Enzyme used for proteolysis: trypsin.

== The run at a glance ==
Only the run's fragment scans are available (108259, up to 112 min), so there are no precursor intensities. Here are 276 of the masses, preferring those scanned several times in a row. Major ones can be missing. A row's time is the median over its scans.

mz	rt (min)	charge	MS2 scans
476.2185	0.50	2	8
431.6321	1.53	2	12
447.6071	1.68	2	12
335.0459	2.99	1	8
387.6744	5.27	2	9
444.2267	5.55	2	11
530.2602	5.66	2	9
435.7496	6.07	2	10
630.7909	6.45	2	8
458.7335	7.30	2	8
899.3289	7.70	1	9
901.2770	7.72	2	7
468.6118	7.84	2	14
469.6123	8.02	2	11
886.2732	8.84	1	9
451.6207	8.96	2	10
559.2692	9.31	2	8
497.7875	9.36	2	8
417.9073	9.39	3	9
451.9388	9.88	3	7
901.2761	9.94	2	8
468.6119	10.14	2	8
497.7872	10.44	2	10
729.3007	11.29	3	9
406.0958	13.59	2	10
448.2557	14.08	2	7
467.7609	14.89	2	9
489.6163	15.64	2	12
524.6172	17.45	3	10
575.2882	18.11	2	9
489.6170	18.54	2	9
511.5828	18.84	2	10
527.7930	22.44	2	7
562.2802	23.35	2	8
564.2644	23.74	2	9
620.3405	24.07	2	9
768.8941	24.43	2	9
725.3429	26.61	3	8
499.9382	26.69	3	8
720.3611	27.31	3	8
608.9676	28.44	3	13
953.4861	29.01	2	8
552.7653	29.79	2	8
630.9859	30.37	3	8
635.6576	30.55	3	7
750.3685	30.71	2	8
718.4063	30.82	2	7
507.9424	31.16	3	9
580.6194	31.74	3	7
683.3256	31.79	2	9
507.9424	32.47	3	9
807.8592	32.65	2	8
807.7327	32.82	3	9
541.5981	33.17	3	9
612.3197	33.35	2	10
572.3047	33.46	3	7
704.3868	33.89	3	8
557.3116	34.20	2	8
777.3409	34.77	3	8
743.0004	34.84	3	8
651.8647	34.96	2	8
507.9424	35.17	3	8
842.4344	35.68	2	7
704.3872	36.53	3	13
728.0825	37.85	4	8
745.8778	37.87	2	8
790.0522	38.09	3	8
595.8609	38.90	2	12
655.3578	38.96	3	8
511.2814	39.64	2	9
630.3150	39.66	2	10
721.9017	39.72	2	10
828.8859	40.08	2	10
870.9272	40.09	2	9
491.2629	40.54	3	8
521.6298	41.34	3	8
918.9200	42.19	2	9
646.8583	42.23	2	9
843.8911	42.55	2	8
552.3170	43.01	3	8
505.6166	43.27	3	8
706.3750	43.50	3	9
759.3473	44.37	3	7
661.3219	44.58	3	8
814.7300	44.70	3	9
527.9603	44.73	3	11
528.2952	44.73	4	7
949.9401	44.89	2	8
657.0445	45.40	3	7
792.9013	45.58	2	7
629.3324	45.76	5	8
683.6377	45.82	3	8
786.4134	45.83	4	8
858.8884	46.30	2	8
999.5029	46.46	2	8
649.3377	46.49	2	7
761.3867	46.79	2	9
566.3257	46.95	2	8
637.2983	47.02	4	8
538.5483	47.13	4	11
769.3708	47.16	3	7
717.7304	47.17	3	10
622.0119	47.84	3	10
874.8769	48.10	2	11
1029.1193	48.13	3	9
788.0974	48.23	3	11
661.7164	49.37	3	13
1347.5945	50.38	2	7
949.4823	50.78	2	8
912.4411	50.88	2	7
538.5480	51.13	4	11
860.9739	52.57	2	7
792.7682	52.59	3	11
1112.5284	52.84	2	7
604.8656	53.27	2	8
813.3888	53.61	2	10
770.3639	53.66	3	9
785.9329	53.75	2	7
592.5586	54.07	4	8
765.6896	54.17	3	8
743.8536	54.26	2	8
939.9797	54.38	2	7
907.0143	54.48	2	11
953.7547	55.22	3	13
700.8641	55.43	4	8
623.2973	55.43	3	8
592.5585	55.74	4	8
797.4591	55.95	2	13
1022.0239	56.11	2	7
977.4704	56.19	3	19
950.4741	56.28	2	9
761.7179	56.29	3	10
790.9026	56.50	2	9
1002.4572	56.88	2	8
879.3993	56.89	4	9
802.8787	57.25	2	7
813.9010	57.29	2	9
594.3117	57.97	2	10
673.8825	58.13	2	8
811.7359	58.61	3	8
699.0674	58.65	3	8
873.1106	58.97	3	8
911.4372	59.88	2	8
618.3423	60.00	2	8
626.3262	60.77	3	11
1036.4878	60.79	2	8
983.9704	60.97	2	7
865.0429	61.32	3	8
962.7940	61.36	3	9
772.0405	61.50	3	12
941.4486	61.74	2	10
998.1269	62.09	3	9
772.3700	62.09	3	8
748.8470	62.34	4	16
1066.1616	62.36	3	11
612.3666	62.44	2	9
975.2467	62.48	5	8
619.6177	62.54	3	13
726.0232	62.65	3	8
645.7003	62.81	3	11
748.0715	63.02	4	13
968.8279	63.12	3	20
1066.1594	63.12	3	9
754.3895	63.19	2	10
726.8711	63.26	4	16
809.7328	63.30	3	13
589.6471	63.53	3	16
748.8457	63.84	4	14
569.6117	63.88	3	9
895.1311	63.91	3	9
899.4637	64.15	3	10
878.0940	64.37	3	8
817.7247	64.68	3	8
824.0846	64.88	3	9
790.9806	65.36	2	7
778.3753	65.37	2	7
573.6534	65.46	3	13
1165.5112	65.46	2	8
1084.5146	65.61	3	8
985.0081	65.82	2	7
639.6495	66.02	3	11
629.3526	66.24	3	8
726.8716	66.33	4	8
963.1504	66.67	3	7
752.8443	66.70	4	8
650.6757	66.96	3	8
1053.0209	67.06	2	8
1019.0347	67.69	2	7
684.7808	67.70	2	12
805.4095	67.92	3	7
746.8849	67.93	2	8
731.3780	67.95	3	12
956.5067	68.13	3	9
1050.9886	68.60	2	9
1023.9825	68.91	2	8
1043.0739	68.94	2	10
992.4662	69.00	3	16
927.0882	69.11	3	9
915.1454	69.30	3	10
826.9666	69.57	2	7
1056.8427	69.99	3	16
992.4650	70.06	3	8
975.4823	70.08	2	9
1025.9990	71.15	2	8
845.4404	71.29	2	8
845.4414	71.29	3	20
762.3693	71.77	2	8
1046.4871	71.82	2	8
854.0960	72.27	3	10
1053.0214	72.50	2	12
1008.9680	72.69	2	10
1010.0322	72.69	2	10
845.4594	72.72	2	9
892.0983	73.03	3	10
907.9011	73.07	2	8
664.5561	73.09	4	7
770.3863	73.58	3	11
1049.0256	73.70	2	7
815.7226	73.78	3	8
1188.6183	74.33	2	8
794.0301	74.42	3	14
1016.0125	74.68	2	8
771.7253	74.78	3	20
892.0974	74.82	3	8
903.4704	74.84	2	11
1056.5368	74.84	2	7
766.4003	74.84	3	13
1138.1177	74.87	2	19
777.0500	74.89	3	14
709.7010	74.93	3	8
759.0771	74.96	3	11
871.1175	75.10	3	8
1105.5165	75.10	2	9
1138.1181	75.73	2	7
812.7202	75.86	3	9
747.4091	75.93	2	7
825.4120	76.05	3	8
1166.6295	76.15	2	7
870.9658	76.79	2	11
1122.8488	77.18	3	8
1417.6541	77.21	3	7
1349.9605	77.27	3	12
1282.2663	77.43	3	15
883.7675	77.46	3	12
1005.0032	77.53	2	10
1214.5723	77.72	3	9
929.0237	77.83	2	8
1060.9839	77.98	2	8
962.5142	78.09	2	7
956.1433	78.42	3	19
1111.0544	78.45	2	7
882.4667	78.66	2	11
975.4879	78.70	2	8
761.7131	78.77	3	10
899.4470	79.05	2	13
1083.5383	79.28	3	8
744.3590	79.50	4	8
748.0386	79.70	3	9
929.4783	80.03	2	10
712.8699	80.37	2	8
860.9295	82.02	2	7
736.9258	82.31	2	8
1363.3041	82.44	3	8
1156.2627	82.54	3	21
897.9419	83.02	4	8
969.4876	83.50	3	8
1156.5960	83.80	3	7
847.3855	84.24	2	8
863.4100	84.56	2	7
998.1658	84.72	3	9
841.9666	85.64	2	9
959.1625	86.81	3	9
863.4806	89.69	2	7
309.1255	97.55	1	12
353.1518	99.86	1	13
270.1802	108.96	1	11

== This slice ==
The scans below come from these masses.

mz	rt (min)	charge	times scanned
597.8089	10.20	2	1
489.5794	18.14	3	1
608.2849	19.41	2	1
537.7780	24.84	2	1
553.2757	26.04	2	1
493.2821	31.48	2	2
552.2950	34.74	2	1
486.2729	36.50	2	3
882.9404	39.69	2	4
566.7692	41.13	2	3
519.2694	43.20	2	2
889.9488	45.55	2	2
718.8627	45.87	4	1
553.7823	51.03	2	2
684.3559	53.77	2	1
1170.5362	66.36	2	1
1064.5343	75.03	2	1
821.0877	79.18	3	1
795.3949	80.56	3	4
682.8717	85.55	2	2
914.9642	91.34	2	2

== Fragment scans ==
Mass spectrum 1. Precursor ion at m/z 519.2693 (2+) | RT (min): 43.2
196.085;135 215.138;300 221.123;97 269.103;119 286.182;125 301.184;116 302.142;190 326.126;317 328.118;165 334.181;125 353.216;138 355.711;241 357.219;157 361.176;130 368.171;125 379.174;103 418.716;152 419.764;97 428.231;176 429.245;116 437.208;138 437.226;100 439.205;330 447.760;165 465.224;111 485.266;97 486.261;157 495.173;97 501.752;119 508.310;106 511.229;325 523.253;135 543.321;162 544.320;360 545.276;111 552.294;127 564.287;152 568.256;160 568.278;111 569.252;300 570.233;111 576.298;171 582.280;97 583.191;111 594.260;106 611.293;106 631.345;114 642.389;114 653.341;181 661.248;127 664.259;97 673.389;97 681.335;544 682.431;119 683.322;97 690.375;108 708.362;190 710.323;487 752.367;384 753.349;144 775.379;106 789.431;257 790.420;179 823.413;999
Peptide matches:
- MGHIELAAPV (confidence 98%)
What each peak is:
* 215.138 = y2+
* 326.126 = b3+
* 353.216 = int LAAP
* 357.219 = y4+
* 439.205 = b4+
* 568.256 = b5+
* 653.341 = a6+
* 681.335 = b6+
* 752.367 = b7+
* 823.413 = b8+

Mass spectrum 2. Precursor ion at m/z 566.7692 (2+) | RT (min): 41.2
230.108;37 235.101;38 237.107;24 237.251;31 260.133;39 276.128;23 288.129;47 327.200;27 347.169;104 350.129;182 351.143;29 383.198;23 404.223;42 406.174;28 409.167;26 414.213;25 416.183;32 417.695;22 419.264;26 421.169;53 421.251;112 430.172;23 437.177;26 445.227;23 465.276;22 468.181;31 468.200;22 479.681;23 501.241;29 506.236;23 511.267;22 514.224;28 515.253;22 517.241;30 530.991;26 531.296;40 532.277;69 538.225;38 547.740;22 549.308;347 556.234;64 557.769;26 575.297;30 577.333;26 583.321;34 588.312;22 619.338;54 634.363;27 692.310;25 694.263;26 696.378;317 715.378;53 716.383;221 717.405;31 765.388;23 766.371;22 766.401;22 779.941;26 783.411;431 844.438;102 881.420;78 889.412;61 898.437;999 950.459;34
Peptide matches:
- AYDSFQFVR (confidence 99%)
What each peak is:
* 350.129 = b3+
* 383.198 = y6-H2O++
* 404.223 = y3-NH3+
* 421.251 = y3+
* 531.296 = y4-H2O+
* 532.277 = y4-NH3+
* 549.308 = y4+
* 557.769 = prec-H2O++
* 696.378 = y5+
* 765.388 = y6-H2O+
* 766.371 = y6-NH3+
* 783.411 = y6+
* 881.420 = y7-NH3+
* 898.437 = y7+

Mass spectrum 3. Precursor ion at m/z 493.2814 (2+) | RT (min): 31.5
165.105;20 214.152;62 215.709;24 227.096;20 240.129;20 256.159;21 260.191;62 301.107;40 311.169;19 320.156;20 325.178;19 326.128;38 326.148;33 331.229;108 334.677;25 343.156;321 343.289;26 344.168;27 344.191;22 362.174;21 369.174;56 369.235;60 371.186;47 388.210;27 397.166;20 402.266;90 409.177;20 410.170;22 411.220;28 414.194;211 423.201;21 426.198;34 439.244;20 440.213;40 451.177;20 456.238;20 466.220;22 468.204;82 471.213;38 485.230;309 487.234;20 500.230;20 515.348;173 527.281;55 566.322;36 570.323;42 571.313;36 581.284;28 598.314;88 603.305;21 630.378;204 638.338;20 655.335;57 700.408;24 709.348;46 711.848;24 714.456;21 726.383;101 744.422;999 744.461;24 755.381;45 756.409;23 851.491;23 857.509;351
Peptide matches:
- [Carbamidomethyl]-ALNDLAAIK (confidence 90%)
What each peak is:
* 214.152 = a2+
* 260.191 = y2+
* 331.229 = y3+
* 343.156 = int LND
* 371.186 = int DLAA
* 402.266 = y4+
* 414.194 = int NDLA
* 456.238 = int LNDL
* 471.213 = b4+
* 515.348 = y5+
* 630.378 = y6+
* 655.335 = b6+
* 709.348 = b7-NH3+
* 726.383 = b7+
* 744.422 = y7+
* 857.509 = y8+

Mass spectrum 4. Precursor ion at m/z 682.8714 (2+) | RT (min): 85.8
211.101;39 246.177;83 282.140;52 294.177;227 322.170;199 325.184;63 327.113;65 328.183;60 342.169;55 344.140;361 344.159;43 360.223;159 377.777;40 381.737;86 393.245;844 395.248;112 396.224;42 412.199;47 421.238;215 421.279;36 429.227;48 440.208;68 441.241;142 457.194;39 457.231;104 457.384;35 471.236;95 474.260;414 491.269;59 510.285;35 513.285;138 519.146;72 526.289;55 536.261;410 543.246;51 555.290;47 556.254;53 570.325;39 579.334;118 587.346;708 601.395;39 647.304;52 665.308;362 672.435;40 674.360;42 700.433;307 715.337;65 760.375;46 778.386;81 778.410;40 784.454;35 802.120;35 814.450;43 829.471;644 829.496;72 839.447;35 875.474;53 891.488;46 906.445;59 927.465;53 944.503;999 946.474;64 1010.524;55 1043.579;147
Peptide matches:
- [Gln->pyro-Glu]-QPIVDEIINNVK (confidence 99%)
What each peak is:
* 246.177 = y2+
* 294.177 = a3+
* 322.170 = b3+
* 328.183 = int IVD
* 344.140 = int VDE
* 360.223 = y3+
* 393.245 = a4+
* 421.238 = b4+
* 441.241 = int INNV
* 457.231 = y4-NH3+
* 474.260 = y4+
* 513.285 = y9-H2O++
* 536.261 = b5+
* 570.325 = y5-NH3+
* 587.346 = y5+
* 647.304 = b6-H2O+
* 665.308 = b6+
* 674.360 = prec-NH3++
* 700.433 = y6+
* 760.375 = b7-H2O+
* 778.410 = b7+
* 829.471 = y7+
* 891.488 = b8+
* 927.465 = y8-NH3+
* 944.503 = y8+
* 1043.579 = y9+

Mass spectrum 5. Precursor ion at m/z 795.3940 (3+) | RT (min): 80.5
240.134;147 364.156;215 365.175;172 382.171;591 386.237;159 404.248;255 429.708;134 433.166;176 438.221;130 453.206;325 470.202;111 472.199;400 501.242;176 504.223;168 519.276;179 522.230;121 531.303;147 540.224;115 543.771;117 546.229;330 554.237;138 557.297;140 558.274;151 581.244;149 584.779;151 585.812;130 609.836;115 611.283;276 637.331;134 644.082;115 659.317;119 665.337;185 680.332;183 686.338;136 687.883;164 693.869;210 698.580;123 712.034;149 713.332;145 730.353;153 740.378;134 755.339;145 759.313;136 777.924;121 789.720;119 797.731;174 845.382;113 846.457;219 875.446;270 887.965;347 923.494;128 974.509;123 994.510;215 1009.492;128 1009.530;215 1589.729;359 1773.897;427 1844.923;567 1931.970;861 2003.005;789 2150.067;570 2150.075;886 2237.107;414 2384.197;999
Peptide matches:
- FSFASAC[Carbamidomethyl]NLLGLEVQDLDEKK (confidence 99%)
What each peak is:
* 364.156 = b3-H2O+
* 382.171 = b3+
* 386.237 = y3-H2O+
* 404.248 = y3+
* 429.708 = y7-NH3++
* 438.221 = y7++
* 453.206 = b4+
* 472.199 = int EVQD
* 519.276 = y4+
* 522.230 = b5-H2O+
* 543.771 = y9-NH3++
* 611.283 = b6+
* 637.331 = y11++
* 693.869 = y12++
* 730.353 = y6-NH3+
* 789.720 = prec-NH3+++
* 875.446 = y7+
* 974.509 = y8+
* 1773.897 = y15+
* 1844.923 = y16+
* 1931.970 = y17+
* 2003.005 = y18+
* 2150.075 = y19+
* 2237.107 = y20+

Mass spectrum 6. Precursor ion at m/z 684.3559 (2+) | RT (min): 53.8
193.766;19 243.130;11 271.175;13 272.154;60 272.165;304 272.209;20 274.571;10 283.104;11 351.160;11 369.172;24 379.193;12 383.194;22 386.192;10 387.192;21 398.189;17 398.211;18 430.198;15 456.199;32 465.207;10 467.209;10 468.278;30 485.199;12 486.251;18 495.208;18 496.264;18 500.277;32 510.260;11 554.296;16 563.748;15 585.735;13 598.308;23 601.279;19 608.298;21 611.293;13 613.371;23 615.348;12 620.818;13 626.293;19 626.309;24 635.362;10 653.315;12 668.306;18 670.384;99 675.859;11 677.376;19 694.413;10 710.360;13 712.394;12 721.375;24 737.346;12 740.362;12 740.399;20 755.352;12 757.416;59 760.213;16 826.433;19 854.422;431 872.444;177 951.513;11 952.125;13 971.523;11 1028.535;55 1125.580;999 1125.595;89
Peptide matches:
- ELPGVDSGILDPR (confidence 99%)
What each peak is:
* 243.130 = b2+
* 272.165 = y2+
* 369.172 = int PGVD
* 379.193 = b4-H2O+
* 387.192 = y3+
* 468.278 = a5+
* 486.251 = y9++
* 496.264 = b5+
* 500.277 = y4+
* 554.296 = y11-H2O++
* 611.293 = b6+
* 613.371 = y5+
* 670.384 = y6+
* 675.859 = prec-NH3++
* 737.346 = b8-H2O+
* 740.399 = y7-NH3+
* 755.352 = b8+
* 757.416 = y7+
* 854.422 = y8-H2O+
* 872.444 = y8+
* 971.523 = y9+
* 1028.535 = y10+
* 1125.595 = y11+

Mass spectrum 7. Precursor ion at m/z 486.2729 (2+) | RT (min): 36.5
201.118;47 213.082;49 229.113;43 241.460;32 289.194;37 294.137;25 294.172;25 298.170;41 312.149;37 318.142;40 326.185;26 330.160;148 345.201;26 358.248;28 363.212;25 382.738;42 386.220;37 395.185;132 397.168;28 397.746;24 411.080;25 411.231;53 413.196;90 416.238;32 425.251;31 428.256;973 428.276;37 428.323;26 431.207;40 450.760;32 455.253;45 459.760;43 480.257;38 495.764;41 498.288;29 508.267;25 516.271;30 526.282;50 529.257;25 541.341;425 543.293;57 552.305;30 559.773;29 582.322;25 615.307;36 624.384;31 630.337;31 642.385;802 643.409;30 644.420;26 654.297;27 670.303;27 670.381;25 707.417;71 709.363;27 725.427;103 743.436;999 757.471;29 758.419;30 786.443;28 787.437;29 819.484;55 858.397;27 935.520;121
Peptide matches:
- DLTTLPVGR (confidence 98%)
What each peak is:
* 201.118 = a2+
* 229.113 = b2+
* 312.149 = b3-H2O+
* 330.160 = b3+
* 363.212 = y7-H2O++
* 411.231 = y4-NH3+
* 413.196 = b4-H2O+
* 428.256 = y4+
* 431.207 = b4+
* 526.282 = b5-H2O+
* 541.341 = y5+
* 624.384 = y6-H2O+
* 642.385 = y6+
* 725.427 = y7-H2O+
* 743.436 = y7+

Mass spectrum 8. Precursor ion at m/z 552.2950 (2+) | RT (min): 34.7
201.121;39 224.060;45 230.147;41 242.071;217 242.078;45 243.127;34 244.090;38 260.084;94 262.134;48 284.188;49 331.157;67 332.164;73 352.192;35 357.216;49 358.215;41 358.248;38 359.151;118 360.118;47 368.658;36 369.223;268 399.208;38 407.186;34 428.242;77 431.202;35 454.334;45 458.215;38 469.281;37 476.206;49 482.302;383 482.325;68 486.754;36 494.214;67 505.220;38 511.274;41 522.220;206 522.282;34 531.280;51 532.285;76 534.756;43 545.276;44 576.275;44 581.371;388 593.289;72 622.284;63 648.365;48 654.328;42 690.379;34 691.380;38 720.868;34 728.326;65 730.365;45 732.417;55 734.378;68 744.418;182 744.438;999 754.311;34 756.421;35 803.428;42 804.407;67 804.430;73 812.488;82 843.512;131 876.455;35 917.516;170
Peptide matches:
- DSGVYVLPPR with an M+1 precursor (confidence 99%)
What each peak is:
* 242.078 = b3-H2O+
* 260.084 = b3+
* 331.157 = a4+
* 352.192 = y3-NH3+
* 359.151 = b4+
* 369.223 = y3+
* 482.302 = y4+
* 522.220 = b5+
* 581.371 = y5+
* 734.378 = b7+
* 744.438 = y6+
* 843.512 = y7+

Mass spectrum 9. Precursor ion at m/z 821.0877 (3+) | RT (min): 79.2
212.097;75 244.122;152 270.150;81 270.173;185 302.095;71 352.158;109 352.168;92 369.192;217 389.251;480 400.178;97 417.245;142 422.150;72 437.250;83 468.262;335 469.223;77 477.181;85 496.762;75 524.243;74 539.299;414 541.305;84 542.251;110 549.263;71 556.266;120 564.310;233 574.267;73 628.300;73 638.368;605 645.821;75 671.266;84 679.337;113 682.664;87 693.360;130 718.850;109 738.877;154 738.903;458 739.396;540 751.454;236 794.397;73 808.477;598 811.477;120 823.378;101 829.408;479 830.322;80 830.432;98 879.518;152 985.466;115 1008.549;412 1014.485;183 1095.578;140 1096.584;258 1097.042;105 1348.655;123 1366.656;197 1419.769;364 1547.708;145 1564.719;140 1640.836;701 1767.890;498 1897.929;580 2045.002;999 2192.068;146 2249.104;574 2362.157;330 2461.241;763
Peptide matches:
- VLGFFEEYGPNLSEAGIVAVGHR (confidence 99%)
What each peak is:
* 270.150 = y5++
* 352.168 = y3-NH3+
* 369.192 = y3+
* 389.251 = a4+
* 417.245 = b4+
* 468.262 = y4+
* 539.299 = y5+
* 564.310 = b5+
* 638.368 = y6+
* 693.360 = b6+
* 738.903 = y15++
* 751.454 = y7+
* 808.477 = y8+
* 879.518 = y9+
* 985.466 = b8+
* 1008.549 = y10+
* 1014.485 = y19-NH3++
* 1095.578 = y11+
* 1348.655 = b12-H2O+
* 1366.656 = b12+
* 1419.769 = y14+
* 1564.719 = b14-H2O+
* 1897.929 = y18+
* 2045.002 = y19+
* 2192.068 = y20+
* 2249.104 = y21+
* 2362.157 = y22+
* 2461.241 = prec+

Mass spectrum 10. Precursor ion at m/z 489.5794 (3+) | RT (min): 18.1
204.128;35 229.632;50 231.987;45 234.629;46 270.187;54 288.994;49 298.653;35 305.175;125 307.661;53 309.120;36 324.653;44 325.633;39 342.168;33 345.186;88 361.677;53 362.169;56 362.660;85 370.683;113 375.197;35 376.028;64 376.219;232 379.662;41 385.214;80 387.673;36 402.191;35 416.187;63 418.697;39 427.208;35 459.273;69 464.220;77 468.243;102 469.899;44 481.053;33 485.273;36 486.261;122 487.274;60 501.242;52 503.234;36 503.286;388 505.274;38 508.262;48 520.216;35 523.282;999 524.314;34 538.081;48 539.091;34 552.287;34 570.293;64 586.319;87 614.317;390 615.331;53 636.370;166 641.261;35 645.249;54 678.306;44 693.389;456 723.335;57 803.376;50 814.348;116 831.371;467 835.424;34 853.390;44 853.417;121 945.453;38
Peptide matches:
- LRDTQC[Carbamidomethyl]GLFATGK (confidence 99%)
What each peak is:
* 204.128 = y2+
* 234.629 = b4-H2O++
* 270.187 = b2+
* 298.653 = b5-H2O++
* 305.175 = y3+
* 307.661 = b5++
* 376.219 = y4+
* 385.214 = b3+
* 387.673 = b6++
* 416.187 = b7++
* 418.697 = y8-NH3++
* 427.208 = y8++
* 464.220 = b8-NH3++
* 468.243 = b4-H2O+
* 486.261 = b4+
* 505.274 = y5-H2O+
* 523.282 = y5+
* 586.319 = a5+
* 614.317 = b5+
* 636.370 = y6+
* 693.389 = y7+
* 803.376 = a7+
* 814.348 = b7-NH3+
* 831.371 = b7+
* 835.424 = y8-H2O+
* 853.417 = y8+

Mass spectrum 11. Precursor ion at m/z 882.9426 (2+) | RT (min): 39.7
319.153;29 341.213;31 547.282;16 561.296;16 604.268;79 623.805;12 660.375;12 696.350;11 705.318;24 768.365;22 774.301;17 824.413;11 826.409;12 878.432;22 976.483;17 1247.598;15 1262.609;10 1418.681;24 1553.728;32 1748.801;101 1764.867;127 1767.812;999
Peptide matches:
- LVQYGVETGLTPAC[Carbamidomethyl]EK (confidence 90%)
What each peak is:
* 341.213 = b3+
* 561.296 = b5+
* 604.268 = y5+
* 660.375 = b6+
* 705.318 = y6+
* 768.365 = y14-NH3++
* 826.409 = y15++
* 976.483 = y9+
* 1764.867 = prec+

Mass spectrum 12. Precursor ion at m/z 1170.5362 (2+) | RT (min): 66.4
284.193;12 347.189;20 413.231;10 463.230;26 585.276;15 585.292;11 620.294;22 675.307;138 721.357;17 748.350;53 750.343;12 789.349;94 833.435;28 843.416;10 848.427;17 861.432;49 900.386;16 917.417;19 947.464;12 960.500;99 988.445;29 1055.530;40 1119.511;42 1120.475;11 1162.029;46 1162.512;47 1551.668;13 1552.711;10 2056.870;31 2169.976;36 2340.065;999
Peptide matches:
- GLIEDGYLVC[Carbamidomethyl]TMAQNPDQMGK (confidence 99%)
What each peak is:
* 284.193 = b3+
* 463.230 = y4+
* 585.292 = b6+
* 675.307 = y6+
* 748.350 = b7+
* 789.349 = y7+
* 833.435 = a8+
* 843.416 = b8-H2O+
* 861.432 = b8+
* 900.386 = y8-NH3+
* 917.417 = y8+
* 960.500 = b9+
* 988.445 = y9+
* 1119.511 = y10+
* 1162.029 = prec-NH3++
* 2056.870 = y18+
* 2169.976 = y19+
* 2340.065 = prec+

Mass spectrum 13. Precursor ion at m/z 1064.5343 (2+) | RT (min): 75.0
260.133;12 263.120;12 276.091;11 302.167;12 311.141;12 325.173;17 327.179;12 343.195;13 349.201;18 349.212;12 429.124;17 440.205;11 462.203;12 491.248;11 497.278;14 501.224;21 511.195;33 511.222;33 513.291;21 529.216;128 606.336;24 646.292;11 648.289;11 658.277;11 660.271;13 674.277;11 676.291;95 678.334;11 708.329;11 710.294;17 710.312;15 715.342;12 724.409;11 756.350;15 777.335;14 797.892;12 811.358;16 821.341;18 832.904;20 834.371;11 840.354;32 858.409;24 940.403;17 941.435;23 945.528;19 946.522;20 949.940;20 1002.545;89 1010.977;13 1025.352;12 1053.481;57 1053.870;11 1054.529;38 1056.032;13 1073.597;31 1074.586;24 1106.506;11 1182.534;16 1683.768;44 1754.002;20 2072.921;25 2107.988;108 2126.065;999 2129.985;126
Peptide matches:
- EADNVFYTLAGPEISVATTK with an M+2 precursor (confidence 90%)
What each peak is:
* 343.195 = int TLAG
* 349.212 = y3+
* 511.222 = b5-H2O+
* 529.216 = b5+
* 606.336 = y6+
* 658.277 = b6-H2O+
* 676.291 = b6+
* 821.341 = b7-H2O+
* 940.403 = b8+
* 945.528 = y9+
* 1002.545 = y10+
* 1053.481 = b9+
* 1054.529 = prec-H2O++
* 1073.597 = y11+
* 1106.506 = b10-H2O+
* 2126.065 = prec+

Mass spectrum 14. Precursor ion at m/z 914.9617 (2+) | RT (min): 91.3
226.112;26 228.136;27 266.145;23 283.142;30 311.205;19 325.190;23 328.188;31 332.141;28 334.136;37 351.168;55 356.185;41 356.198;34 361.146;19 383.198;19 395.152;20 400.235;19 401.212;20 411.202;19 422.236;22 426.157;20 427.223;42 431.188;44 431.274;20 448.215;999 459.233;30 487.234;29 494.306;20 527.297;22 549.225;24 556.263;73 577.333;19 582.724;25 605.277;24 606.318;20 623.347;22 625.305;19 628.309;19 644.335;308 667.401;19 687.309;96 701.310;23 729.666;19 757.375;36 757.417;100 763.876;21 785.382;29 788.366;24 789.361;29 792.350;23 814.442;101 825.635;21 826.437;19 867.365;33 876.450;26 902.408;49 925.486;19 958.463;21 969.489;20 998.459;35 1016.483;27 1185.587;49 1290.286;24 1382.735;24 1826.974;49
Peptide matches: no peptide assigned

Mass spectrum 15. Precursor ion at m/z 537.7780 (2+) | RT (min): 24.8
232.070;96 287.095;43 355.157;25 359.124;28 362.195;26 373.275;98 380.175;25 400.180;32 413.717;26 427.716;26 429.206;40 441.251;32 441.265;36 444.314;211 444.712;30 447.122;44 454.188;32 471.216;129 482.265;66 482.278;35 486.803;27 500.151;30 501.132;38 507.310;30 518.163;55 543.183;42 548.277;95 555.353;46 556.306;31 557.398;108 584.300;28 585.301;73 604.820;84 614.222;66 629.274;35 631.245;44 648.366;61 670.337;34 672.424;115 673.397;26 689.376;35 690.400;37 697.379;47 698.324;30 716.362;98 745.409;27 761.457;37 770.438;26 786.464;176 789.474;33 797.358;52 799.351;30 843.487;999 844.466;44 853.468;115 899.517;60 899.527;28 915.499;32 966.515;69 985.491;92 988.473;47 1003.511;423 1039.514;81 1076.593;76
Peptide matches:
- AC[Carbamidomethyl]GNDIALIK (confidence 99%)
What each peak is:
* 232.070 = b2+
* 287.095 = int GND
* 373.275 = y3+
* 400.180 = int GNDI
* 444.314 = y4+
* 447.122 = int C[Carbamidomethyl]GND
* 500.151 = b5-H2O+
* 501.132 = b5-NH3+
* 518.163 = b5+
* 557.398 = y5+
* 614.222 = b6-NH3+
* 631.245 = b6+
* 672.424 = y6+
* 786.464 = y7+
* 797.358 = b8-H2O+
* 843.487 = y8+
* 1003.511 = y9+

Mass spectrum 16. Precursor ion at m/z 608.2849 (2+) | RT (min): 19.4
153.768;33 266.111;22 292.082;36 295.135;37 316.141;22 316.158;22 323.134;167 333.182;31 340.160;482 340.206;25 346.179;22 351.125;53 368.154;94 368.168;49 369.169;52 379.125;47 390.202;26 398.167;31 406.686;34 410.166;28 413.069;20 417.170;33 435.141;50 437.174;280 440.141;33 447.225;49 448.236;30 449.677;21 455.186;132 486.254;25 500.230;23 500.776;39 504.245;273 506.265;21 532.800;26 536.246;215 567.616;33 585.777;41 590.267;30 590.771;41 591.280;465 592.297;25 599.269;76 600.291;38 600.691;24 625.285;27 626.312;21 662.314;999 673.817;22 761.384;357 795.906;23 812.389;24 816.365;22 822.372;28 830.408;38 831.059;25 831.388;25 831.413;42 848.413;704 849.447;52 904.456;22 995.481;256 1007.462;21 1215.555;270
Peptide matches:
- [Carbamidomethyl]-YFSVASGGGTGR (confidence 85%)
- something unlisted (confidence 15%)
What each peak is:
* 316.158 = y3-NH3+
* 333.182 = y3+
* 340.160 = a2+
* 368.154 = b2+
* 390.202 = y4+
* 437.174 = b3-H2O+
* 447.225 = y5+
* 455.186 = b3+
* 504.245 = y6+
* 536.246 = b4-H2O+
* 591.280 = y7+
* 625.285 = b5+
* 662.314 = y8+
* 761.384 = y9+
* 830.408 = y10-H2O+
* 831.388 = y10-NH3+
* 848.413 = y10+
* 995.481 = y11+
* 1215.555 = prec+

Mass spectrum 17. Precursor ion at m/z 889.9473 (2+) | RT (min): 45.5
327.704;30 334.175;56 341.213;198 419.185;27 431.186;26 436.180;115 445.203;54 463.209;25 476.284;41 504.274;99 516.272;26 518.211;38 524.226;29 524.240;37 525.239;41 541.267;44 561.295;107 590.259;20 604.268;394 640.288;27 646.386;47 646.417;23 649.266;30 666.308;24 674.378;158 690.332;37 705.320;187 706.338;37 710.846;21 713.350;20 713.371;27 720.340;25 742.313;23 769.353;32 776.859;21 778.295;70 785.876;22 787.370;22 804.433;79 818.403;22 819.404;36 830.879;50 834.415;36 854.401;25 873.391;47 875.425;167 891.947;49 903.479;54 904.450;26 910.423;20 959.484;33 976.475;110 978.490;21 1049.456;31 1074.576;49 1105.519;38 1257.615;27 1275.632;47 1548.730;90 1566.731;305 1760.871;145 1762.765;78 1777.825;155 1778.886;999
Peptide matches: unassigned

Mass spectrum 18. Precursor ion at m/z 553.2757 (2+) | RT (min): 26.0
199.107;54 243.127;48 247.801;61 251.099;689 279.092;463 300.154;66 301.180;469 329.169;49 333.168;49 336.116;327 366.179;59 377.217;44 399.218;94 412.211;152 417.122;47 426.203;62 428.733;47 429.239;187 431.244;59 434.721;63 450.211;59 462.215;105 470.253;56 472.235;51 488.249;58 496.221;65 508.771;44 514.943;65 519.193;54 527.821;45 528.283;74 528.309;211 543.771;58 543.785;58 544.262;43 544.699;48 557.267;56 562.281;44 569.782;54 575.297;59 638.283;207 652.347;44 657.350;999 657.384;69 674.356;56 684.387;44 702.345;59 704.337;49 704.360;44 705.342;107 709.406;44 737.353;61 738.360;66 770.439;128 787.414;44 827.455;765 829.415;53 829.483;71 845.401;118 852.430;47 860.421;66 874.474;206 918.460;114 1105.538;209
Peptide matches:
- DYGIEVQPGK (confidence 99%)
What each peak is:
* 251.099 = a2+
* 279.092 = b2+
* 300.154 = int GIE
* 336.116 = b3+
* 399.218 = int GIEV
* 412.211 = y4-NH3+
* 429.239 = y4+
* 470.253 = int IEVQ
* 528.309 = y5+
* 657.350 = y6+
* 770.439 = y7+
* 827.455 = y8+
* 1105.538 = prec+

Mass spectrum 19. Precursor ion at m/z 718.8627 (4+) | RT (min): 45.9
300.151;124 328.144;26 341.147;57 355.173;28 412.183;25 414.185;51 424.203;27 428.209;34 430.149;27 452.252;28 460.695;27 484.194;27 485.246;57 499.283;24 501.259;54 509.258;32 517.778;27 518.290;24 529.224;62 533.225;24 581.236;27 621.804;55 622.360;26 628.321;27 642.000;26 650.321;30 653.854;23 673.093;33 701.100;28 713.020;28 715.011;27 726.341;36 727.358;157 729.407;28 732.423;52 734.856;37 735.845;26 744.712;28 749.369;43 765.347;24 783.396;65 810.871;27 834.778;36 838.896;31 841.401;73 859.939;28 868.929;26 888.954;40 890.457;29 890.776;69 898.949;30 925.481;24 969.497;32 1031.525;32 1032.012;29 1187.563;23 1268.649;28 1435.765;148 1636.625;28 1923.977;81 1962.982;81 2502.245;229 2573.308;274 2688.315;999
Peptide matches:
- AIDAGVDAVHKVEVPESWKNPEADAPK (confidence 90%)
What each peak is:
* 300.151 = b3+
* 355.173 = y7-H2O++
* 412.183 = int NPEA
* 428.209 = b5+
* 485.246 = y9++
* 501.259 = y5+
* 621.804 = y11++
* 642.000 = y17+++
* 701.100 = y26++++
* 726.341 = y13-NH3++
* 727.358 = y7+
* 734.856 = y13++
* 841.401 = y8+
* 969.497 = y9+
* 1923.977 = y17+
* 2502.245 = y23+
* 2573.308 = y24+
* 2688.315 = y25+

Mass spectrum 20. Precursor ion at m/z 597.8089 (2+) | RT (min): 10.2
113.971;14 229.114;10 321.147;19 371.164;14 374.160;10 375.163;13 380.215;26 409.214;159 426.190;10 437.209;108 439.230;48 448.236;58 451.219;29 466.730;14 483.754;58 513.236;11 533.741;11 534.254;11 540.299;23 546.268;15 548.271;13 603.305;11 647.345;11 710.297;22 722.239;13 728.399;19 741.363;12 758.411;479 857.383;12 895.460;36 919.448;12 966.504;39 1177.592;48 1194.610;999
Peptide matches:
- DIAHPINSATR (confidence 99%)
What each peak is:
* 229.114 = b2+
* 374.160 = int NSAT
* 409.214 = a4+
* 437.209 = b4+
* 439.230 = y8-H2O++
* 448.236 = y8++
* 451.219 = b9-H2O++
* 483.754 = y9++
* 534.254 = b5+
* 540.299 = y10++
* 548.271 = y5+
* 647.345 = b6+
* 758.411 = y7+
* 895.460 = y8+
* 919.448 = b9+
* 966.504 = y9+
* 1194.610 = prec+

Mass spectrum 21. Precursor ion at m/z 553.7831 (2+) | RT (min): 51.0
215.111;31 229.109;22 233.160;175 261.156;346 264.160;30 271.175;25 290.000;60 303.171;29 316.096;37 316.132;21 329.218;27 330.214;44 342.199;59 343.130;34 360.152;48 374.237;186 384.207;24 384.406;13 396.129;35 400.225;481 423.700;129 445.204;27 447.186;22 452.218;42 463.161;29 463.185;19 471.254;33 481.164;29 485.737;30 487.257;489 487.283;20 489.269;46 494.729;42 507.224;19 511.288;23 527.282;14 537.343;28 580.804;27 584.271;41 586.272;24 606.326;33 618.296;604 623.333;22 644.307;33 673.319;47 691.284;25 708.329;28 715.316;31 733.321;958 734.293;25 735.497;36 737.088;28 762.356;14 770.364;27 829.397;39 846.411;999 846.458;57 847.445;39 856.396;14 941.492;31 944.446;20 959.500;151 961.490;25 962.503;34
Peptide matches:
- FLLDMSPAGR (confidence 99%)
What each peak is:
* 215.111 = y2-NH3+
* 233.160 = a2+
* 261.156 = b2+
* 303.171 = y3+
* 342.199 = int LLD
* 360.152 = int LDM
* 374.237 = b3+
* 400.225 = y4+
* 423.700 = y8++
* 447.186 = int LDMS
* 471.254 = b4-H2O+
* 487.257 = y5+
* 489.269 = b4+
* 618.296 = y6+
* 715.316 = y7-H2O+
* 733.321 = y7+
* 846.411 = y8+
* 941.492 = y9-H2O+
* 959.500 = y9+

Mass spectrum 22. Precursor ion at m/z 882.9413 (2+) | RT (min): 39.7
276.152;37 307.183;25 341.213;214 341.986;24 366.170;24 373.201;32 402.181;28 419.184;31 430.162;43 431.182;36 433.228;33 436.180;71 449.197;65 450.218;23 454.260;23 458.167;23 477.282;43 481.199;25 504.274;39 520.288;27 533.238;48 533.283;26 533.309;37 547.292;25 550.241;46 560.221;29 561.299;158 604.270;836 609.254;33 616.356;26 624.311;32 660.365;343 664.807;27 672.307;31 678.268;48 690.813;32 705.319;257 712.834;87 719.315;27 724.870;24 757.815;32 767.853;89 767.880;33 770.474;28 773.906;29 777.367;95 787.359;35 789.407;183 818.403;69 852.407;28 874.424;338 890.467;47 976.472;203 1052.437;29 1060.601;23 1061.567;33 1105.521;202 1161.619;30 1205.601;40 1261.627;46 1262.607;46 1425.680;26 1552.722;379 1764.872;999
The same precursor as scan 11 and at about the same time. Recurring here: that scan's b3+, b5+, b6+, y5+, y6+ and y9+.
Peptide matches:
- LVQYGVETGLTPAC[Carbamidomethyl]EK (confidence 99%)
What each peak is:
* 276.152 = y2+
* 341.213 = b3+
* 436.180 = y3+
* 449.197 = int YGVE
* 458.167 = int PAC[Carbamidomethyl]E
* 504.274 = b4+
* 561.299 = b5+
* 604.270 = y5+
* 660.365 = b6+
* 705.319 = y6+
* 712.834 = y13++
* 767.853 = y14-H2O++
* 789.407 = b7+
* 818.403 = y7+
* 874.424 = prec-NH3++
* 890.467 = b8+
* 976.472 = y9+
* 1105.521 = y10+
* 1161.619 = b11+
* 1552.722 = y14+
* 1764.872 = prec+

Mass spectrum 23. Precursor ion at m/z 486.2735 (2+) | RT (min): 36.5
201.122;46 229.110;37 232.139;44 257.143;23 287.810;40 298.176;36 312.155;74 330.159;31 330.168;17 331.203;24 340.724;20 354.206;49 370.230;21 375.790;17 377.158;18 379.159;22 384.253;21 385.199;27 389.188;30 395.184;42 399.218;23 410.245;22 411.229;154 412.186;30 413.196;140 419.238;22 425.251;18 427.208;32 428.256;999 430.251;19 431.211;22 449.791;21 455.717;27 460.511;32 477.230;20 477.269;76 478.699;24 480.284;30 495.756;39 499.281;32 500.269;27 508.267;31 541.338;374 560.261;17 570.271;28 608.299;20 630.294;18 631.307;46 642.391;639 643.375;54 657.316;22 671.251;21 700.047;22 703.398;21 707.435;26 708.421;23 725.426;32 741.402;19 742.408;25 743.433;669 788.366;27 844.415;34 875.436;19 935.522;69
The same precursor as scan 7 and at about the same time. Shared peaks include that scan's b3+, b4+, y4+, y5+, y6+ and y7+.
Peptide matches:
- DLTTLPVGR (confidence 99%)
What each peak is:
* 201.122 = a2+
* 232.139 = y2+
* 312.155 = b3-H2O+
* 330.168 = b3+
* 331.203 = y3+
* 410.245 = y4-H2O+
* 411.229 = y4-NH3+
* 413.196 = b4-H2O+
* 428.256 = y4+
* 431.211 = b4+
* 477.269 = prec-H2O++
* 541.338 = y5+
* 642.391 = y6+
* 725.426 = y7-H2O+
* 743.433 = y7+

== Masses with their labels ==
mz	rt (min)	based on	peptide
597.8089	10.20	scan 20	DIAHPINSATR
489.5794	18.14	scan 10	LRDTQC[Carbamidomethyl]GLFATGK
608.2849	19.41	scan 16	[Carbamidomethyl]-YFSVASGGGTGR
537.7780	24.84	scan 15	AC[Carbamidomethyl]GNDIALIK
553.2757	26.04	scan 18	DYGIEVQPGK
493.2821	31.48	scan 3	[Carbamidomethyl]-ALNDLAAIK
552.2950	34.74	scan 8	DSGVYVLPPR with an M+1 precursor
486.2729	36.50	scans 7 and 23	DLTTLPVGR
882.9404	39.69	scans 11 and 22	LVQYGVETGLTPAC[Carbamidomethyl]EK
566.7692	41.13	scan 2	AYDSFQFVR
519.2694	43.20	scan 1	MGHIELAAPV
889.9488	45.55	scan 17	unknown
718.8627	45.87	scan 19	AIDAGVDAVHKVEVPESWKNPEADAPK
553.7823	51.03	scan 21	FLLDMSPAGR
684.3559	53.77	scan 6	ELPGVDSGILDPR
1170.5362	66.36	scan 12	GLIEDGYLVC[Carbamidomethyl]TMAQNPDQMGK
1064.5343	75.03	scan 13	EADNVFYTLAGPEISVATTK with an M+2 precursor
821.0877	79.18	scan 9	VLGFFEEYGPNLSEAGIVAVGHR
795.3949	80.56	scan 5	FSFASAC[Carbamidomethyl]NLLGLEVQDLDEKK
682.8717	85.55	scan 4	[Gln->pyro-Glu]-QPIVDEIINNVK
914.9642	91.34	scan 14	unknown